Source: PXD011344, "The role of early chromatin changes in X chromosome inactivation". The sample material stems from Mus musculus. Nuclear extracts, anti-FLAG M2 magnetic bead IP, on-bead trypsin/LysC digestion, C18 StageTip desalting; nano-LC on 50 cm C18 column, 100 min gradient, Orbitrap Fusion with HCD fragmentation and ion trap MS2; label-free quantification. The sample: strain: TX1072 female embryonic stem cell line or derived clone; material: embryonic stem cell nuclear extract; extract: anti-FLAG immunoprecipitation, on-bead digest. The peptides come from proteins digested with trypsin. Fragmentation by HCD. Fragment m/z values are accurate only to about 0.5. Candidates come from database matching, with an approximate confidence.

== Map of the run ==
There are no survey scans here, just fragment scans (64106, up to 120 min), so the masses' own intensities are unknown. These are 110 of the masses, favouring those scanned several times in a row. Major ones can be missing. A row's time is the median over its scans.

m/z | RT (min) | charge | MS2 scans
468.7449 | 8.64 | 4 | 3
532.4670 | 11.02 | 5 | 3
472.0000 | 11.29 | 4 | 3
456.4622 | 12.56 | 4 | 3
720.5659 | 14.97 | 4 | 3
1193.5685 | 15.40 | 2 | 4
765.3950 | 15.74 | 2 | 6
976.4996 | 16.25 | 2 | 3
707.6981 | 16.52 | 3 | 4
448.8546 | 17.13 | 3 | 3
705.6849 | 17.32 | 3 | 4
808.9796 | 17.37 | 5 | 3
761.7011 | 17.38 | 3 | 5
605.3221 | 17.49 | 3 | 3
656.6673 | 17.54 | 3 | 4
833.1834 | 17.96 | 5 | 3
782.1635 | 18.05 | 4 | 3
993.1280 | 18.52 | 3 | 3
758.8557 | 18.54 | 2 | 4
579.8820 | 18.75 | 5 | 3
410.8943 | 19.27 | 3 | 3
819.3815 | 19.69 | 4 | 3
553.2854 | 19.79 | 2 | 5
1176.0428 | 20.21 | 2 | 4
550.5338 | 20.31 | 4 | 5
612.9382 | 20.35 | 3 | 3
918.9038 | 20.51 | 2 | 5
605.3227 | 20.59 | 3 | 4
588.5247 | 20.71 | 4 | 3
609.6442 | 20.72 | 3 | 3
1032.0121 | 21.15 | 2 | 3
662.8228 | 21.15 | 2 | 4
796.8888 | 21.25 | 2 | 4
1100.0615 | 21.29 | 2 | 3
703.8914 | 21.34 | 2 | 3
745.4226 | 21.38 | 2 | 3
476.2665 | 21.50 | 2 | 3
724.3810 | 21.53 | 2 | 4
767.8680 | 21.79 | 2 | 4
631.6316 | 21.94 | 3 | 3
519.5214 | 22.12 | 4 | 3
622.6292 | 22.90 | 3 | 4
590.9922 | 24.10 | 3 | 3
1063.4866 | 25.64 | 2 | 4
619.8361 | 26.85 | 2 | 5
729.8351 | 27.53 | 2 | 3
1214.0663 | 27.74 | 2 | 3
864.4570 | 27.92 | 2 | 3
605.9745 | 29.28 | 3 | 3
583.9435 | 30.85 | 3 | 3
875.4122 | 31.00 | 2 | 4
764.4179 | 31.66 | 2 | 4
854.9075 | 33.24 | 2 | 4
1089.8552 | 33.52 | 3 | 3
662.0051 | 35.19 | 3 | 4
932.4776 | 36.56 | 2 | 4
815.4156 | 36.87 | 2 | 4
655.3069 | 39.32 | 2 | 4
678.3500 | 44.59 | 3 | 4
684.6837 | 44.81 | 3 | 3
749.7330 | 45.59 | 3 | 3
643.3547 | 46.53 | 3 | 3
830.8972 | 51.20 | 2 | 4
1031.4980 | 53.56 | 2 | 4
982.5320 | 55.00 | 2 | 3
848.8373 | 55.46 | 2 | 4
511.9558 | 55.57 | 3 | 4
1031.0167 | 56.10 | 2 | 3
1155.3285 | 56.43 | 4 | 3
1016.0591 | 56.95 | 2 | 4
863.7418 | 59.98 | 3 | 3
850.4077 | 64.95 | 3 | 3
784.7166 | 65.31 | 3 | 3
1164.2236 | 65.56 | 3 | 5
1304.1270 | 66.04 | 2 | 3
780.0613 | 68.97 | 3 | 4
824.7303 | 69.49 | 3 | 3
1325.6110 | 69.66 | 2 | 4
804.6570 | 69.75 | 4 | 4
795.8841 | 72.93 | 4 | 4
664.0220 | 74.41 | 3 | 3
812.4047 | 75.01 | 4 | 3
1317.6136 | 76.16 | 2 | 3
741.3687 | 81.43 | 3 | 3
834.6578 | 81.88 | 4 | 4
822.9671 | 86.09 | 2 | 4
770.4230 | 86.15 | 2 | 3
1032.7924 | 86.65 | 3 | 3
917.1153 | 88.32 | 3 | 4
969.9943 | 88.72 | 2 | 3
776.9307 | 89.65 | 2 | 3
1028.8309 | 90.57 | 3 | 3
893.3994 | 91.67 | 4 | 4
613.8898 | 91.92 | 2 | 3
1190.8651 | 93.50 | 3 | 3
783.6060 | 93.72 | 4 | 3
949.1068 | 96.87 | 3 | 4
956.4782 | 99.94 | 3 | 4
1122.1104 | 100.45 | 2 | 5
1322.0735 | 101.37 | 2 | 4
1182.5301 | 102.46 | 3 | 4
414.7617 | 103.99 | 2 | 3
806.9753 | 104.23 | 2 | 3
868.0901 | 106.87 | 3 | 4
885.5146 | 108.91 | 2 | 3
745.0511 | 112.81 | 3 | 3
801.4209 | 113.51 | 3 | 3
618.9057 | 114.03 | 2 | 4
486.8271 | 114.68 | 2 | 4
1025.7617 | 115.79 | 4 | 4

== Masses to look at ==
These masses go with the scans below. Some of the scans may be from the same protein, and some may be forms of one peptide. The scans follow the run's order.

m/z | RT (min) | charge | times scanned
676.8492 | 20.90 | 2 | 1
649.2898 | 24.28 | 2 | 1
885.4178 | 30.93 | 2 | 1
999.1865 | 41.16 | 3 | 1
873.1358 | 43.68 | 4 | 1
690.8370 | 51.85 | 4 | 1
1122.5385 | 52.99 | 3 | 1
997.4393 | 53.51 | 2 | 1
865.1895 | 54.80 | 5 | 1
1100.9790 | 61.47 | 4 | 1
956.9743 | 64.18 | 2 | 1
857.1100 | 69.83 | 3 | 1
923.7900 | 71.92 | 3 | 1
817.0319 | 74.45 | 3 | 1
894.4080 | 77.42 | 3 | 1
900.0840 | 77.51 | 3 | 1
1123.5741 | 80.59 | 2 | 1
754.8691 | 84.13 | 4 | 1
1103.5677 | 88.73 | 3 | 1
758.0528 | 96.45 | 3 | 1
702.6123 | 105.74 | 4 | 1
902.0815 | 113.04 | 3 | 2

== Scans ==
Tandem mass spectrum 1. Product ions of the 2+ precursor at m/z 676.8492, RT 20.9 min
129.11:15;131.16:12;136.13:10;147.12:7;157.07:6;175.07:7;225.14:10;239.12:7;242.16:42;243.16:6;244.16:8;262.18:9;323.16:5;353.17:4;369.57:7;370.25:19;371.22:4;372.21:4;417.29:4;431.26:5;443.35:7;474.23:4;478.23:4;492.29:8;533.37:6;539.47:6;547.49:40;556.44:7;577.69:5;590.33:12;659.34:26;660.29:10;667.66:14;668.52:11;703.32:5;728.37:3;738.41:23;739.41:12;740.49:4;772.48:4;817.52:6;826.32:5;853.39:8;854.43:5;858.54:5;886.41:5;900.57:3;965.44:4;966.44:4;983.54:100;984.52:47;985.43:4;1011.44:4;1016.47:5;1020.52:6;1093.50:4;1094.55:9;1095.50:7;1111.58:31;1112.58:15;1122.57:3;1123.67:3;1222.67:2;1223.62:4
Labelled peaks:
mz,ion
175.07,y1
443.35,y4
659.34,y6
772.48,y7
886.41,y8
983.54,y9
492.29,y9 2+
1111.58,y10
556.44,y10 2+
242.16,b2
370.25,b3
157.07,y1-H2O
965.44,y9-H2O
1093.50,y10-H2O
1094.55,y10-NH3
547.49,y10-H2O 2+
1222.67,y11-NH3
225.14,b2-NH3
353.17,b3-NH3
667.66,precursor-H2O 2+
371.22,b3 M+1
660.29,y6 M+1
984.52,y9 M+1
1095.50,y10-NH3 M+1
1112.58,y10 M+1
Sequences that fit:
1. LQQPNLSENGPR 99%

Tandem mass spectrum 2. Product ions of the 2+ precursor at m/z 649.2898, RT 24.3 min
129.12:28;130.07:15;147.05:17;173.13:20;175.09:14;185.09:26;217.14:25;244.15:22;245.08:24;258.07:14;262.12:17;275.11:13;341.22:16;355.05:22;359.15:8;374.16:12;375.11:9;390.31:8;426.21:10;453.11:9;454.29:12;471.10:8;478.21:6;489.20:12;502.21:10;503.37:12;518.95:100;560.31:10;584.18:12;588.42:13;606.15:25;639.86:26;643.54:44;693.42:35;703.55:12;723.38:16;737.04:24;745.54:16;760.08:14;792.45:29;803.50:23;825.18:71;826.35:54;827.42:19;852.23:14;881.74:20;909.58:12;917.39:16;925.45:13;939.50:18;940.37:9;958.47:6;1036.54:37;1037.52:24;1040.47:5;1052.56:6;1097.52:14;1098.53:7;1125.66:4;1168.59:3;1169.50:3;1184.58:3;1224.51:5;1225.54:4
Labelled peaks:
mz,ion
147.05,y1
275.11,y2
374.16,y3
489.20,y4
560.31,y5
723.38,y6
826.35,y7
925.45,y8
1040.47,y9
1097.52,y10
1168.59,y11
258.07,b3
129.12,y1-H2O
471.10,y4-H2O
355.05,b4-H2O
454.29,b5-H2O
173.13,a2
827.42,y7 M+1
1098.53,y10 M+1
Sequences that fit:
1. EAGDVCYADVQK 99%

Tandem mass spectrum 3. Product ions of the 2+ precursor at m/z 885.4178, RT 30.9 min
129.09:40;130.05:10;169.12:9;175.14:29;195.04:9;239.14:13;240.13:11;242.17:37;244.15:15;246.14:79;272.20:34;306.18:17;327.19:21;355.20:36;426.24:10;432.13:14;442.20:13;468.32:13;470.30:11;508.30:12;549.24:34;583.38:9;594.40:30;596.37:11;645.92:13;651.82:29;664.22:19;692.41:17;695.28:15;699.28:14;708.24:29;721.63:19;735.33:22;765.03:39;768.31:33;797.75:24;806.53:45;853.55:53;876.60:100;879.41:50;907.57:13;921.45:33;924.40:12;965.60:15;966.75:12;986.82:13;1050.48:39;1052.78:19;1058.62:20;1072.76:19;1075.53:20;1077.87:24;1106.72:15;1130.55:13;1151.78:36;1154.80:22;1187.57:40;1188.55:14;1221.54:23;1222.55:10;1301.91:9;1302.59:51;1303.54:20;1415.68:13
Labelled peaks:
mz,ion
175.14,y1
246.14,y2
549.24,y5
664.22,y6
735.33,y7
806.53,y8
921.45,y9
1050.48,y10
1187.57,y11
594.40,y11 2+
1302.59,y12
651.82,y12 2+
1415.68,y13
708.24,y13 2+
765.03,y14 2+
129.09,b2
242.17,b3
355.20,b4
468.32,b5
583.38,b6
1221.54,b12
327.19,a4
692.41,a7
876.60,precursor-H2O 2+
1188.55,y11 M+1
1222.55,b12 M+1
1303.54,y12 M+1
Sequences that fit:
1. AGLLLDHEDAADTSDAR 99%

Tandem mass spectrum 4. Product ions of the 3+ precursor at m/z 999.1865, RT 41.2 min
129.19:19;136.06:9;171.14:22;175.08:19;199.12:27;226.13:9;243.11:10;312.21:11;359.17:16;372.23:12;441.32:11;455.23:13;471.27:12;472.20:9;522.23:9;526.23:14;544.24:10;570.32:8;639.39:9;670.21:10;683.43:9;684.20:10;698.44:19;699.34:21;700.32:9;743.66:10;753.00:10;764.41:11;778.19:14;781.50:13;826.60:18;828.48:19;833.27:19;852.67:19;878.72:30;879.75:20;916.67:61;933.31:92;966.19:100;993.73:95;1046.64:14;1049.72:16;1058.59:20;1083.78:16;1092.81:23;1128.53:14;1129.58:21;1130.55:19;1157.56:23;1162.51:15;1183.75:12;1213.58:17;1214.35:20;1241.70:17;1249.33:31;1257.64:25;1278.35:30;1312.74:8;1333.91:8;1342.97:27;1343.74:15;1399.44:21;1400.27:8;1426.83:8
Labelled peaks:
mz,ion
175.08,y1
544.24,y4
1058.59,y8
1129.58,y9
1257.64,y10
1092.81,y19 2+
1157.56,y20 2+
1278.35,y22 2+
852.67,y22 3+
1342.97,y23 2+
1399.44,y24 2+
933.31,y24 3+
966.19,y25 3+
199.12,b2
312.21,b3
441.32,b4
570.32,b5
683.43,b6
1241.70,b11
1426.83,b13
778.19,b14 2+
1162.51,b21 2+
526.23,y4-H2O
1333.91,y23-H2O 2+
171.14,a2
1213.58,y21 2+ or a11
1130.55,y9 M+1
Sequences that fit:
1. VVLEELESERGKGQALQAQQEEQQLR 99%

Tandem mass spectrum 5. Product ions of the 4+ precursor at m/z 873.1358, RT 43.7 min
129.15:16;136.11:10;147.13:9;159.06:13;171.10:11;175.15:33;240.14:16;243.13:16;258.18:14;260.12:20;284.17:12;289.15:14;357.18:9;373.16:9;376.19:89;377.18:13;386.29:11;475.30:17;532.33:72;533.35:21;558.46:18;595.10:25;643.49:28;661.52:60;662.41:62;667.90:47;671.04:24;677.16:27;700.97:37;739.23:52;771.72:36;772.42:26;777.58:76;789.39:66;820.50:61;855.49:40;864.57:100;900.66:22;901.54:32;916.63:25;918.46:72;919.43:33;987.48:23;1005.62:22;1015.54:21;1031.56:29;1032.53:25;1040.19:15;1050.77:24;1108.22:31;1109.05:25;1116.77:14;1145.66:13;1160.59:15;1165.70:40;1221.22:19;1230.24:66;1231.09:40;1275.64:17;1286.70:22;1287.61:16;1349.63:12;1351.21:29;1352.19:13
Labelled peaks:
mz,ion
175.15,y1
289.15,y2
376.19,y3
475.30,y4
532.33,y5
661.52,y6
789.39,y7
918.46,y8
1031.56,y9
1160.59,y10
1275.64,y11
1050.77,b20 2+
700.97,b20 3+
1108.22,b21 2+
739.23,b21 3+
1165.70,b22 2+
777.58,b22 3+
1230.24,b23 2+
820.50,b23 3+
1286.70,b24 2+
1351.21,b25 2+
772.42,y7-NH3
1221.22,b23-H2O 2+
377.18,y3 M+1
533.35,y5 M+1
919.43,y8 M+1
Sequences that fit:
1. M(+15.99)QLD(-18.01)QHQPHVASIGCANPCADDELEQEGVSNR 15%
2. M(+15.99)QLDQHQPHVAS(-18.01)IGCANPCADDELEQEGVSNR 5%
3. M(+15.99)QLDQHQPHVASIGCANPCAD(-18.01)DELEQEGVSNR 5%

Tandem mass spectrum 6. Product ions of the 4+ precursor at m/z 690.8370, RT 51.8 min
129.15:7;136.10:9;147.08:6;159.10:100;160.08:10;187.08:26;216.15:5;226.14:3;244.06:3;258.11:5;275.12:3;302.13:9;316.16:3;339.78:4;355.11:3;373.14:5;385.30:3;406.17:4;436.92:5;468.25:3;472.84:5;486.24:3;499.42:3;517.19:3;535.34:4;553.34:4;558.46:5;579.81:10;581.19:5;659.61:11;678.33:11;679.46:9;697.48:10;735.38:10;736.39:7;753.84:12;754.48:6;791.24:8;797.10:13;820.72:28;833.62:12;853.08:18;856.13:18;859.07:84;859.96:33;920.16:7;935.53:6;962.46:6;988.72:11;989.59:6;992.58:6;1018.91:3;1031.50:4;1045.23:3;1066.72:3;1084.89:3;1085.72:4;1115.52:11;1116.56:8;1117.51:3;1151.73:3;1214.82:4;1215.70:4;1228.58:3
Labelled peaks:
mz,ion
147.08,y1
275.12,y2
406.17,y3
535.34,y4
735.38,y6
436.92,y7 2+
1115.52,y10
558.46,y10 2+
1228.58,y11
856.13,y16 2+
920.16,y17 2+
988.72,y18 2+
659.61,y18 3+
1045.23,y19 2+
753.84,y21 3+
797.10,y22 3+
859.07,y24 3+
187.08,b2
302.13,b3
373.14,b4
258.11,y2-NH3
355.11,b4-H2O
159.10,a2
820.72,y15 2+ or y23 3+
853.08,y24-H2O 3+ or y24-NH3 3+
1116.56,y10 M+1
Sequences that fit:
1. SVDAEGLLHQAGPQELGDAHTVEMQK 99%

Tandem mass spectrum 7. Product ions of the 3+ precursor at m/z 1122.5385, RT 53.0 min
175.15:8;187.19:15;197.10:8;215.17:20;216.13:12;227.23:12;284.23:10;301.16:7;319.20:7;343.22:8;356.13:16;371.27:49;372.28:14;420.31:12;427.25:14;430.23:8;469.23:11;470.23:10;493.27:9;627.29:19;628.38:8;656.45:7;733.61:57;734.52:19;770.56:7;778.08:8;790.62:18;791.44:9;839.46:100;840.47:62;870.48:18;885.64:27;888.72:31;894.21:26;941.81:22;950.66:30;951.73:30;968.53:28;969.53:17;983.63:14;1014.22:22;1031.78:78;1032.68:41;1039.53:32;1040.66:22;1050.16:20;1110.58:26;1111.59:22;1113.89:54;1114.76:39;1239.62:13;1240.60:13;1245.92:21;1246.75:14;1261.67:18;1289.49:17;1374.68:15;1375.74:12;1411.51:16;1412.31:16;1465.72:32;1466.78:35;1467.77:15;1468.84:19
Labelled peaks:
mz,ion
175.15,y1
371.27,y3
839.46,y7
420.31,y7 2+
968.53,y8
1039.53,y9
1110.58,y10
1239.62,y11
1465.72,y13
733.61,y13 2+
1245.92,y24 2+
1289.49,y25 2+
1411.51,y27 2+
215.17,b2
430.23,b4
894.21,b19 2+
950.66,b20 2+
197.10,b2-H2O
284.23,b3-H2O
770.56,b8-H2O
187.19,a2
469.23,b5-H2O or y4-NH3
372.28,y3 M+1
840.47,y7 M+1
969.53,y8 M+1
1040.66,y9 M+1
1111.59,y10 M+1
1466.78,y13 M+1
Sequences that fit:
1. LTSQGGPFSSQASGHSGSLLPEEAAEPQQDPVR picked at isotope +1 35%
2. LTSQGGPFSSQASGHSGSLLPEEAAEPQQ(+0.98)DPVR 15%
3. LTSQGGPFSSQASGHSGSLLPEEAAEPQ(+0.98)QDPVR 15%
4. LTSQGGPFSSQ(+0.98)ASGHSGSLLPEEAAEPQQDPVR 10%

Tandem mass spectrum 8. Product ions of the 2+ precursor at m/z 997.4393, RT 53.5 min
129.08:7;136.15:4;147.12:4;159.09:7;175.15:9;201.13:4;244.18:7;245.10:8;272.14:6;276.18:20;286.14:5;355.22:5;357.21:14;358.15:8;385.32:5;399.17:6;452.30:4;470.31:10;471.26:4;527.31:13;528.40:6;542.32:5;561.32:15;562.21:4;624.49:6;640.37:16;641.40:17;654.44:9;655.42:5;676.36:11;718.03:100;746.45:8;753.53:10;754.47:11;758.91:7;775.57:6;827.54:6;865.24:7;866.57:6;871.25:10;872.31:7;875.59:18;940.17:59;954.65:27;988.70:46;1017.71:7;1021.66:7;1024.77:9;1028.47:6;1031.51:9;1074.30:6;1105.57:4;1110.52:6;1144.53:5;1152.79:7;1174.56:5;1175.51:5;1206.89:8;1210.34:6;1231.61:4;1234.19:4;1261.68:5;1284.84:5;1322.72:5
Labelled peaks:
mz,ion
175.15,y1
276.18,y2
561.32,y4
676.36,y5
718.03,y12 2+
775.57,y13 2+
875.59,y15 2+
940.17,y16 2+
245.10,b2
358.15,b3
746.45,b6
1031.51,y9-NH3
1144.53,y10-NH3
1231.61,y11-NH3
542.32,b5-H2O
988.70,precursor-H2O 2+
159.09,imm W
562.21,y4 M+1
Sequences that fit:
1. DELSDWSLAGEDDRETR 99%

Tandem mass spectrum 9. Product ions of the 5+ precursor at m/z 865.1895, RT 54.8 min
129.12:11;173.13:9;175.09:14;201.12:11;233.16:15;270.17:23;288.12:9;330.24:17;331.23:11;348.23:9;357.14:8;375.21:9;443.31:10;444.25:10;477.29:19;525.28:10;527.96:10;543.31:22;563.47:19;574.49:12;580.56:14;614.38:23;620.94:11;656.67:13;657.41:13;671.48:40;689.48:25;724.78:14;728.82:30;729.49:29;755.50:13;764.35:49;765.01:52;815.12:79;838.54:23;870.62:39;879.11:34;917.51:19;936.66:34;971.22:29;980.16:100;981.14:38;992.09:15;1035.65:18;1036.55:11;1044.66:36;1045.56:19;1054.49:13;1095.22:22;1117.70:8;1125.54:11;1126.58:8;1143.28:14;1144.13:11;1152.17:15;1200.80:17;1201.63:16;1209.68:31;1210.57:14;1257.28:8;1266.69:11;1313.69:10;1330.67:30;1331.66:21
Labelled peaks:
mz,ion
477.29,y4
614.38,y5
838.54,y7
1054.49,y9
527.96,y9 2+
1125.54,y10
563.47,y10 2+
620.94,y11 2+
671.48,y12 2+
728.82,y13 2+
764.35,y14 2+
815.12,y15 2+
879.11,y16 2+
936.66,y17 2+
980.16,y18 2+
1044.66,y19 2+
1095.22,y20 2+
1152.17,y21 2+
1209.68,y22 2+
288.12,b3
375.21,b4
917.51,b9
1330.67,b13
1117.70,b21 2+
270.17,b3-H2O
357.14,b4-H2O
444.25,b5-H2O
543.31,b6-H2O
175.09,y1 or b2
1313.69,b13-NH3 or y24-H2O 2+
1126.58,y10 M+1
1331.66,b13 M+1
Sequences that fit:
1. SSISSVLKDPDSNPYSLLDNTESDQTADTDASESHHSTNR picked at isotope +1 25%
2. SSISSVLKDPDSN(+0.98)PYSLLDNTESDQTADTDASESHHSTNR 25%
3. SSISSVLKDPDSNPYSLLDNTESDQ(+0.98)TADTDASESHHSTNR 20%
4. SSISSVLKDPDSNPYSLLDN(+0.98)TESDQTADTDASESHHSTNR 15%

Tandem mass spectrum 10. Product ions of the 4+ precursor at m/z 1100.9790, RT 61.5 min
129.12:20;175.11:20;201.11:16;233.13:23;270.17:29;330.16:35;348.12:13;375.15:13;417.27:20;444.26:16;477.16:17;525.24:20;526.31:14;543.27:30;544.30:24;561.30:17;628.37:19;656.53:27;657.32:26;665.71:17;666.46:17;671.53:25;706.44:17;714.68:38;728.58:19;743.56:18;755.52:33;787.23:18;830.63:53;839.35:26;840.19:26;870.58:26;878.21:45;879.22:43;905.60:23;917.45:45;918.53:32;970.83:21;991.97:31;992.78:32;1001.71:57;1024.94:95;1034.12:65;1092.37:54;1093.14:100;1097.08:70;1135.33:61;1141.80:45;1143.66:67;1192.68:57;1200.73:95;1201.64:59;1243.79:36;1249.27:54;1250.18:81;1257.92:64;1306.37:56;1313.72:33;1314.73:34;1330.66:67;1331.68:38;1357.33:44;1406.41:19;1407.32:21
Labelled peaks:
mz,ion
477.16,y4
671.53,y12 2+
1135.33,y20 2+
1249.27,y22 2+
1306.37,y23 2+
1406.41,y25 2+
375.15,b4
561.30,b6
917.45,b9
1330.66,b13
665.71,b13 2+
714.68,b14 2+
839.35,b16 2+
970.83,y18-H3PO4 2+
1357.33,y25-H3PO4 2+
270.17,b3-H2O
444.26,b5-H2O
543.27,b6-H2O
175.11,y1 or b2
1200.73,y32 3+ or y22-H3PO4 2+
918.53,b9 M+1
1331.68,b13 M+1
Sequences that fit:
1. SSISSVLKDPDSNPYSLLDNTES(+79.97)DQTADTDASESHHSTNR 40%
2. SSISSVLKDPDSNPYSLLDNTESDQT(+79.97)ADTDASESHHSTNR 20%
3. SSISSVLKDPDSNPYSLLDNTESDQTADTDASES(+79.97)HHSTNR 10%
4. SSISSVLKDPDSNPYSLLDNT(+79.97)ESDQTADTDASESHHSTNR 5%

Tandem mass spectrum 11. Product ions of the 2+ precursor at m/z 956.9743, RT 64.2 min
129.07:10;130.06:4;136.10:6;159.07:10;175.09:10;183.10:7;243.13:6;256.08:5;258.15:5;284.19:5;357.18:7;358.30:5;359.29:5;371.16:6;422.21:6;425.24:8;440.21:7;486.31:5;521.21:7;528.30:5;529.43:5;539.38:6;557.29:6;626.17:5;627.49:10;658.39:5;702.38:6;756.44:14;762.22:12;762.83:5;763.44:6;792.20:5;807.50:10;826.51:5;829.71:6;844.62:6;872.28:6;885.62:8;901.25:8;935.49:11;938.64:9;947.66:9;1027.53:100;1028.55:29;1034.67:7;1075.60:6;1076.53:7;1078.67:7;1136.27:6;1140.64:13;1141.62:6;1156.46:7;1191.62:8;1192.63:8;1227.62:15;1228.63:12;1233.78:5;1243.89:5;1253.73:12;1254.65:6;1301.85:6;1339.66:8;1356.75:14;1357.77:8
Labelled peaks:
mz,ion
175.09,y1
359.29,y3
756.44,y6
1027.53,y9
1140.64,y10
1227.62,y11
1356.75,y12
243.13,b2
371.16,b4
557.29,b6
1254.65,b13
826.51,y7-NH3
1339.66,y12-NH3
440.21,b5-H2O
539.38,b6-H2O
529.43,a6
658.39,a7
159.07,imm W
1028.55,y9 M+1
1141.62,y10 M+1
1228.63,y11 M+1
1357.77,y12 M+1
Sequences that fit:
1. ELAGSVESLPSSPWNSPR 99%

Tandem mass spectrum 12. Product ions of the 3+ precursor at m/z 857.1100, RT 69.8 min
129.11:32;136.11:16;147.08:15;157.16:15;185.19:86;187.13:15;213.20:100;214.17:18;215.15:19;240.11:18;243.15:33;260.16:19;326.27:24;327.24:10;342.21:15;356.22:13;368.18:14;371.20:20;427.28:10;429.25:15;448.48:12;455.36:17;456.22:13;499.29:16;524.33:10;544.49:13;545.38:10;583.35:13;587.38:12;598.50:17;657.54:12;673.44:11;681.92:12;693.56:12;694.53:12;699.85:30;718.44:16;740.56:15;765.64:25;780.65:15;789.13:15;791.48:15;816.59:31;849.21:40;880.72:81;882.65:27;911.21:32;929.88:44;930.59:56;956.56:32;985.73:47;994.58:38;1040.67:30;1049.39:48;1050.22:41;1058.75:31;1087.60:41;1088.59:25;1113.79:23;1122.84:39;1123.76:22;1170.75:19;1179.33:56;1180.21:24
Labelled peaks:
mz,ion
147.08,y1
260.16,y2
587.38,y5
718.44,y6
956.56,y8
1087.60,y9
765.64,y13 2+
880.72,y15 2+
929.88,y16 2+
1122.84,y19 2+
1179.33,y20 2+
213.20,b2
326.27,b3
455.36,b4
583.35,b5
1049.39,b18 2+
129.11,y1-H2O
849.21,b15-H2O 2+
185.19,a2
544.49,y9 2+ or y14 3+
1088.59,y9 M+1
Sequences that fit:
1. LVLEQQVETTNQVMTHMNNVLK 99%

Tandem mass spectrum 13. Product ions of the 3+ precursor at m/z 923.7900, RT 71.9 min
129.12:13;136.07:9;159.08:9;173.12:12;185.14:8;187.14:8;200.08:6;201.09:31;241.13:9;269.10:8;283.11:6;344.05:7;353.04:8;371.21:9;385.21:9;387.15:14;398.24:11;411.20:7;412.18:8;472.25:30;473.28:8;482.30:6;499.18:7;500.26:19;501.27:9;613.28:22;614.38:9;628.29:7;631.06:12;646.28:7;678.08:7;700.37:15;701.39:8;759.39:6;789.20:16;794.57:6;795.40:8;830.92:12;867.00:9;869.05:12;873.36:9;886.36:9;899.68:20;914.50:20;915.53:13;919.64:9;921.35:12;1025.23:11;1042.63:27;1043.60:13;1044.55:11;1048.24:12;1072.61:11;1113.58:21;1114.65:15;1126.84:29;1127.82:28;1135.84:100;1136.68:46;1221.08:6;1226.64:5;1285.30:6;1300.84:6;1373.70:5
Labelled peaks:
mz,ion
385.21,y3
613.28,y5
700.37,y6
914.50,y8
1042.63,y10
1113.58,y11
1226.64,y12
886.36,y17 2+
1135.84,y22 2+
1221.08,y24 2+
1285.30,y25 2+
201.09,b2
387.15,b4
500.26,b5
129.12,y1-H2O
482.30,b5-H2O
919.64,b19-H2O 2+
173.12,a2
472.25,a5
614.38,y5 M+1
701.39,y6 M+1
915.53,y8 M+1
1043.60,y10 M+1
1114.65,y11 M+1
Sequences that fit:
1. AEEGLPANESFLNGNLAGATLSPMHTK 90%

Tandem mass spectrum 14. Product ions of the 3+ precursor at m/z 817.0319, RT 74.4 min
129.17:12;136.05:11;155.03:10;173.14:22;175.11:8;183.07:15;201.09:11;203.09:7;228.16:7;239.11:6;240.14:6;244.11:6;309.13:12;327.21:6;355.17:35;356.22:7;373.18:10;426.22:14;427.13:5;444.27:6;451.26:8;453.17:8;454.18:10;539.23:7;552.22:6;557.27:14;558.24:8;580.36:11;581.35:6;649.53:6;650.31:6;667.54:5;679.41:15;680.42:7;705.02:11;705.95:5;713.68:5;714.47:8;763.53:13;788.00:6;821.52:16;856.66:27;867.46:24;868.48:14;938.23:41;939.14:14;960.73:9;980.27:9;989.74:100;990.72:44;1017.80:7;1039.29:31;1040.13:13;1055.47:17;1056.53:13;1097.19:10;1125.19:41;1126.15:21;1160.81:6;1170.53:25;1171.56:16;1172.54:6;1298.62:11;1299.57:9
Labelled peaks:
mz,ion
175.11,y1
451.26,y3
580.36,y4
679.41,y5
867.46,y7
1055.47,y9
1170.53,y10
1298.62,y11
650.31,y11 2+
763.53,y13 2+
856.66,y15 2+
938.23,y16 2+
989.74,y17 2+
1039.29,y18 2+
1125.19,y20 2+
1160.81,y21 2+
201.09,b2
373.18,b4
705.02,y12-H2O 2+
183.07,b2-H2O
240.14,b3-H2O
355.17,b4-H2O
454.18,b5-H2O
557.27,b6-H2O
173.14,a2
444.27,a5
136.05,imm Y
356.22,b4-H2O M+1
680.42,y5 M+1
868.48,y7 M+1
1056.53,y9 M+1
1171.56,y10 M+1
1299.57,y11 M+1
Sequences that fit:
1. EAGDVCYADVQKDGMGMVEYLR 99%

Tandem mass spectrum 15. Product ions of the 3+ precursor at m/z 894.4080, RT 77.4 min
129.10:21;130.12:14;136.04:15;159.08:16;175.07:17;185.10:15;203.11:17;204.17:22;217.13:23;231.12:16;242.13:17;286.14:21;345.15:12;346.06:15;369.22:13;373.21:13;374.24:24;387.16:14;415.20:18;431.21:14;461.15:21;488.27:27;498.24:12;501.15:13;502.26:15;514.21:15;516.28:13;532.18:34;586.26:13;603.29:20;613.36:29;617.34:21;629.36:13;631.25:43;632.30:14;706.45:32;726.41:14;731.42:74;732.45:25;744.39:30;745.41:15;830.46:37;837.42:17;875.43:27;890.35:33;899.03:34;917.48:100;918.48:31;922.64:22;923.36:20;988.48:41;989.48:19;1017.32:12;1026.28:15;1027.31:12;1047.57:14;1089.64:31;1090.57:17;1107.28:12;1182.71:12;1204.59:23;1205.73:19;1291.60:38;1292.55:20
Labelled peaks:
mz,ion
204.17,y2
159.08,y3 2+
374.24,y4
488.27,y5
617.34,y6
731.42,y7
830.46,y8
917.48,y9
988.48,y10
1089.64,y11
1204.59,y12
1291.60,y13
1026.28,y20 2+
217.13,b2
346.06,b3
461.15,b4
532.18,b5
631.25,b6
744.39,b7
875.43,b8
1047.57,b10
129.10,y1-H2O
837.42,y17-H2O 2+
514.21,b5-H2O
726.41,b7-H2O
603.29,a6 or y12 2+
632.30,b6 M+1
732.45,y7 M+1
745.41,b7 M+1
918.48,y9 M+1
989.48,y10 M+1
1090.57,y11 M+1
1205.73,y12 M+1
1292.55,y13 M+1
Sequences that fit:
1. TDEDAVLMDGLTESDTASVNENGLGK 99%

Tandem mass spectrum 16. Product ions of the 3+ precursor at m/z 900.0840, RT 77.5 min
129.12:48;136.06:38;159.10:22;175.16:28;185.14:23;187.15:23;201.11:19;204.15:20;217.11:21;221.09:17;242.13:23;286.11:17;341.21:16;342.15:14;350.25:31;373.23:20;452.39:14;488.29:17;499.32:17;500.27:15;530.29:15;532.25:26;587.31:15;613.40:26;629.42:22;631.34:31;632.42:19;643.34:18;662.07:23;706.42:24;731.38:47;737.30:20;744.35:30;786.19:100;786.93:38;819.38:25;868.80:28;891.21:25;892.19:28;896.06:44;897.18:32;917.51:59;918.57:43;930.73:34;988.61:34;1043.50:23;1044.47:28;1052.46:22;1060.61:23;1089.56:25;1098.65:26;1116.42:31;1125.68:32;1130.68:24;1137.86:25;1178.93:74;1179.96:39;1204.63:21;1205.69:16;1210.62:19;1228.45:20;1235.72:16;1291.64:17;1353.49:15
Labelled peaks:
mz,ion
204.15,y2
488.29,y5
731.38,y7
917.51,y9
988.61,y10
1089.56,y11
1204.63,y12
1291.64,y13
217.11,b2
532.25,b5
631.34,b6
744.35,b7
891.21,b17 2+
129.12,y1-H2O
187.15,y2-NH3
918.57,y9 M+1
1205.69,y12 M+1
Sequences that fit:
1. TDEDAVLM(+15.99)DGLTESDTASVNENGLGK picked at isotope +1 90%

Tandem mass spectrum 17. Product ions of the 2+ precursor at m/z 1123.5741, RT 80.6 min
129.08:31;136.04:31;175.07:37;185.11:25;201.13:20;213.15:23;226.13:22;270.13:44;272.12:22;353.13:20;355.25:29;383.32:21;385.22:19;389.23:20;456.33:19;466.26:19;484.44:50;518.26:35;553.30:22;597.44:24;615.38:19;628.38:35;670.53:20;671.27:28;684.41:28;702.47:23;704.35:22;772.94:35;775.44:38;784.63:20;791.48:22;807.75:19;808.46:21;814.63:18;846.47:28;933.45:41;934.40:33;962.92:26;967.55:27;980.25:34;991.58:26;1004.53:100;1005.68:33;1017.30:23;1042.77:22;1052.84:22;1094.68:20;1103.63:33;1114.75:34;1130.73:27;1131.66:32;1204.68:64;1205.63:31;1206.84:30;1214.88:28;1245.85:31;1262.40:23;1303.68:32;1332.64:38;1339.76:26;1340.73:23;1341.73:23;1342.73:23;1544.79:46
Labelled peaks:
mz,ion
175.07,y1
389.23,y3
518.26,y4
704.35,y6
775.44,y7
846.47,y8
933.45,y9
1004.53,y10
1103.63,y11
1204.68,y12
1332.64,y14
1544.79,y16
772.94,y16 2+
213.15,b2
270.13,b3
383.32,b4
484.44,b5
615.38,b6
702.47,b7
466.26,b5-H2O
597.44,b6-H2O
684.41,b7-H2O
185.11,a2
355.25,a4
456.33,a5
1114.75,precursor-H2O 2+
1005.68,y10 M+1
1205.63,y12 M+1
Sequences that fit:
1. VLGLTMSPDGATVASAAADETLR 99%

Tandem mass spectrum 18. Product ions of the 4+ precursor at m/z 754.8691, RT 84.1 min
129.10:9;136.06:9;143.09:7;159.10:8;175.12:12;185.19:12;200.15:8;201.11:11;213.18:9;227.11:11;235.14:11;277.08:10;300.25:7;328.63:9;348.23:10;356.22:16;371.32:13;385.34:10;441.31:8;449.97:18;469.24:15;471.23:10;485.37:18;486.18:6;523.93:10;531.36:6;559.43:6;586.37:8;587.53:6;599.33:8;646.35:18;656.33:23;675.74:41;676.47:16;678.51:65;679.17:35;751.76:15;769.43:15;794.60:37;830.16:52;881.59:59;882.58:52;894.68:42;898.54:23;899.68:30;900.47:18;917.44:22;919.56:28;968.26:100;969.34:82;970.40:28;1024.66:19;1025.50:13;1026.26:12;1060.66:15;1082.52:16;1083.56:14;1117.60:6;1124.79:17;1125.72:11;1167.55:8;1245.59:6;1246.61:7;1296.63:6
Labelled peaks:
mz,ion
175.12,y1
531.36,y4
917.44,y7
1167.55,y9
1296.63,y10
794.60,y12 2+
830.16,y13 2+
894.68,y14 2+
968.26,y15 2+
1024.66,y16 2+
1124.79,y18 2+
143.09,b2 2+
471.23,b3
599.33,b4
300.25,b4 2+
656.33,b5
328.63,b5 2+
769.43,b6
385.34,b6 2+
898.54,b7
449.97,b7 2+
485.37,b8 2+
1082.52,b9
129.10,a1
136.06,imm Y
159.10,imm W
Sequences that fit:
1. RQWQGIEAIFEAYQEHIEEQNLER 99%

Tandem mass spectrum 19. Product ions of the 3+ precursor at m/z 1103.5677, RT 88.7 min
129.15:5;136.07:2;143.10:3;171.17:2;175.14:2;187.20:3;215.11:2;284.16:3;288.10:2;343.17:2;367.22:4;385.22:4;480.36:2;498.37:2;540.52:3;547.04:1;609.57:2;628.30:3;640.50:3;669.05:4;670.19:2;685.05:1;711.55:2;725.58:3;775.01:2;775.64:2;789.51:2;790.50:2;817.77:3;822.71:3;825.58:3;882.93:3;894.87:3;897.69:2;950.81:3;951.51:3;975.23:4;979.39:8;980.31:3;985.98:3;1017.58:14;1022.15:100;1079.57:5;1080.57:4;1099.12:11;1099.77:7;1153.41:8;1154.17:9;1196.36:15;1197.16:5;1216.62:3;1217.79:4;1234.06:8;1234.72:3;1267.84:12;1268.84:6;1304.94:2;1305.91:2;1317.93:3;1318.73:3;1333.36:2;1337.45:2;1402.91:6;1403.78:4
Labelled peaks: nothing assigned
Sequences that fit: unknown

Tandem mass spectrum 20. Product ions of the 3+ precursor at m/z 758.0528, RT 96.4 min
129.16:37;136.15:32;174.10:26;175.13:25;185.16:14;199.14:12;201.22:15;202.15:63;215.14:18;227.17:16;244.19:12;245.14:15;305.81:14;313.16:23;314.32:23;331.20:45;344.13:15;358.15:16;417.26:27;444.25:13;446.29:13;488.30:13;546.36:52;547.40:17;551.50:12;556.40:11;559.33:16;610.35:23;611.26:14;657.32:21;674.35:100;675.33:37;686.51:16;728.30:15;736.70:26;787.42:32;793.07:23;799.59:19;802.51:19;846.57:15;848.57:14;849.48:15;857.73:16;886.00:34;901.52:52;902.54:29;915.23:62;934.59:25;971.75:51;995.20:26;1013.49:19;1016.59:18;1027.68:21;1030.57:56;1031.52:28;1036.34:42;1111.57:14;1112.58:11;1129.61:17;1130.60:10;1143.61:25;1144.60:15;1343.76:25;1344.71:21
Labelled peaks:
mz,ion
175.13,y1
417.26,y3
546.36,y4
674.35,y5
787.42,y6
901.52,y7
1030.57,y8
1143.61,y9
1343.76,y11
736.70,y12 2+
793.07,y13 2+
857.73,y14 2+
915.23,y15 2+
971.75,y16 2+
1036.34,y17 2+
202.15,b2
331.20,b3
444.25,b4
559.33,b5
1016.59,b9
1129.61,b10
686.51,b12 2+
657.32,y5-NH3
1013.49,y8-NH3
848.57,y14-H2O 2+
185.16,b2-NH3
313.16,b3-H2O
556.40,b10-H2O 2+
174.10,a2
547.40,y4 M+1
675.33,y5 M+1
902.54,y7 M+1
1031.52,y8 M+1
1130.60,b10 M+1
1144.60,y9 M+1
1344.71,y11 M+1
Sequences that fit:
1. NSEIDELKSLIENLQENQR 99%

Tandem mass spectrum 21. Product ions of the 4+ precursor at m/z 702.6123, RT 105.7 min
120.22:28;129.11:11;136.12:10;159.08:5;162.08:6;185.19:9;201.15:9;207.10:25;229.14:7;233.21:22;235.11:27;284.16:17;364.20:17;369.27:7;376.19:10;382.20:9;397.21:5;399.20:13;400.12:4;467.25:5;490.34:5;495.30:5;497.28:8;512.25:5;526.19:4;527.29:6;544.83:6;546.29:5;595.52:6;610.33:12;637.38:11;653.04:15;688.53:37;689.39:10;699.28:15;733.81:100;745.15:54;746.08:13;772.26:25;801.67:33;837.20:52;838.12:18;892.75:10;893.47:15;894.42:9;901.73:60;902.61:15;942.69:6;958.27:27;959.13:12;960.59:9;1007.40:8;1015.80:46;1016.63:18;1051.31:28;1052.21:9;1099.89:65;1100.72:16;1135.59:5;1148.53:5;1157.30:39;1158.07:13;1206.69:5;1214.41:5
Labelled peaks:
mz,ion
546.29,y4
960.59,y7
544.83,y8 2+
653.04,y10 2+
688.53,y11 2+
745.15,y12 2+
801.67,y13 2+
837.20,y14 2+
901.73,y15 2+
958.27,y16 2+
1015.80,y17 2+
1051.31,y18 2+
1099.89,y19 2+
733.81,y19 3+
1157.30,y20 2+
235.11,b2
382.20,b3
495.30,b4
610.33,b5
893.47,b8
1135.59,b10
1206.69,b11
129.11,y1-H2O
364.20,b3-H2O
207.10,a2
467.25,a4
120.22,imm F
159.08,imm W
894.42,b8 M+1
Sequences that fit:
1. FSFIDPADIEAIIASEKEVWNREK 99%

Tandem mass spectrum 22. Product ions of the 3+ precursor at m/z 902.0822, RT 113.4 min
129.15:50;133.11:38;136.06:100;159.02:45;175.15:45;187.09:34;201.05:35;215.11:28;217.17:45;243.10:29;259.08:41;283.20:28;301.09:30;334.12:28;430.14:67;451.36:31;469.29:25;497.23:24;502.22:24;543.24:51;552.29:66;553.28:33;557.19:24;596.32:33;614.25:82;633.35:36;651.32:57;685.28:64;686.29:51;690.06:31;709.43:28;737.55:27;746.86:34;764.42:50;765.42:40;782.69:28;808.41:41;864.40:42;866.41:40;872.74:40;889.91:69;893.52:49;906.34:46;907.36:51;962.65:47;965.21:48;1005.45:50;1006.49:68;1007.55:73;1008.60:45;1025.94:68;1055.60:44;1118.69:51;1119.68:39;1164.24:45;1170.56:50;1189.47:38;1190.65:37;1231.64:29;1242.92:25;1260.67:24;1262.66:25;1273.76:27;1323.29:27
Labelled peaks:
mz,ion
175.15,y1
451.36,y3
552.29,y4
651.32,y5
764.42,y6
893.52,y7
1007.55,y8
1170.56,y9
187.09,b2
334.12,b3
497.23,b4
596.32,b5
709.43,b6
906.34,b16 2+
159.02,a2
469.29,a4
136.06,imm Y
1008.60,y8 M+1
Sequences that fit:
1. GEFYVIEYAACDATYNEIVTFER picked at isotope +1 99%

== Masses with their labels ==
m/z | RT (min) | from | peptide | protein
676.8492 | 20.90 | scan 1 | LQQPNLSENGPR | Pcnt
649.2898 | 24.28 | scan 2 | EAGDVCYADVQK | Srsf9
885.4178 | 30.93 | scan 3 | AGLLLDHEDAADTSDAR | Pcnt
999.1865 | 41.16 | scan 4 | VVLEELESERGKGQALQAQQEEQQLR | Pcnt
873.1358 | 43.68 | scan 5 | M(+15.99)QLD(-18.01)QHQPHVASIGCANPCADDELEQEGVSNR (only a guess) | Pcnt, if the peptide is right
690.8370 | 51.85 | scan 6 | SVDAEGLLHQAGPQELGDAHTVEMQK | Pcnt
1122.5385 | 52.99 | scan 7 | LTSQGGPFSSQASGHSGSLLPEEAAEPQQDPVR picked at isotope +1 (only a guess) | Pcnt, if the peptide is right
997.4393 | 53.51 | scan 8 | DELSDWSLAGEDDRETR | Fxr1
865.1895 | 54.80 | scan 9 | SSISSVLKDPDSNPYSLLDNTESDQTADTDASESHHSTNR picked at isotope +1 (modification uncertain) | Fxr1
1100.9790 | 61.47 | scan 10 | SSISSVLKDPDSNPYSLLDNTES(+79.97)DQTADTDASESHHSTNR (only a guess) | Fxr1, if the peptide is right
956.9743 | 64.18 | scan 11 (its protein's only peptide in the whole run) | ELAGSVESLPSSPWNSPR | Nav1 (rests on one peptide)
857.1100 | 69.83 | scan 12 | LVLEQQVETTNQVMTHMNNVLK | Akap9
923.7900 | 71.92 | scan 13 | AEEGLPANESFLNGNLAGATLSPMHTK | Cdkl5
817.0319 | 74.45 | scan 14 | EAGDVCYADVQKDGMGMVEYLR | Srsf9
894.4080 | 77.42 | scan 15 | TDEDAVLMDGLTESDTASVNENGLGK | a variant or close relative of Fxr1
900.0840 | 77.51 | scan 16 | TDEDAVLM(+15.99)DGLTESDTASVNENGLGK picked at isotope +1 | a variant or close relative of Fxr1
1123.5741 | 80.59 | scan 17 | VLGLTMSPDGATVASAAADETLR | Cdc20
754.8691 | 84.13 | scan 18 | RQWQGIEAIFEAYQEHIEEQNLER | Gse1
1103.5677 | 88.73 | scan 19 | unknown | -
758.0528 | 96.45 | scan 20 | NSEIDELKSLIENLQENQR | Pcnt
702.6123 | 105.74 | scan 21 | FSFIDPADIEAIIASEKEVWNREK | Akap9
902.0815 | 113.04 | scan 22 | GEFYVIEYAACDATYNEIVTFER picked at isotope +1 | Fxr1

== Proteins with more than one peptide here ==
- Scans 1, 3, 4, 6 and 20: 5 peptides of Pericentrin (Pcnt, P48725). These scans cover residues 833-858, 961-977, 1436-1454, 1757-1768 and 2291-2316 of its 2898 residues. Scans 5 and 7 may belong here too.
- Scans 2 and 14: 2 peptides of Serine/arginine-rich splicing factor 9 (Srsf9, Q9D0B0). These scans cover residues 134-155 of its 222 residues.
- Scans 8, 9, 15, 16 and 22: 4 peptides of RNA-binding protein FXR1 (Fxr1, Q61584) or of its close relatives. Scan 10 may belong here too.
- Scans 12 and 21: 2 peptides of A-kinase anchor protein 9 (Akap9, Q70FJ1). These scans cover residues 2355-2376 and 3526-3549 of its 3797 residues.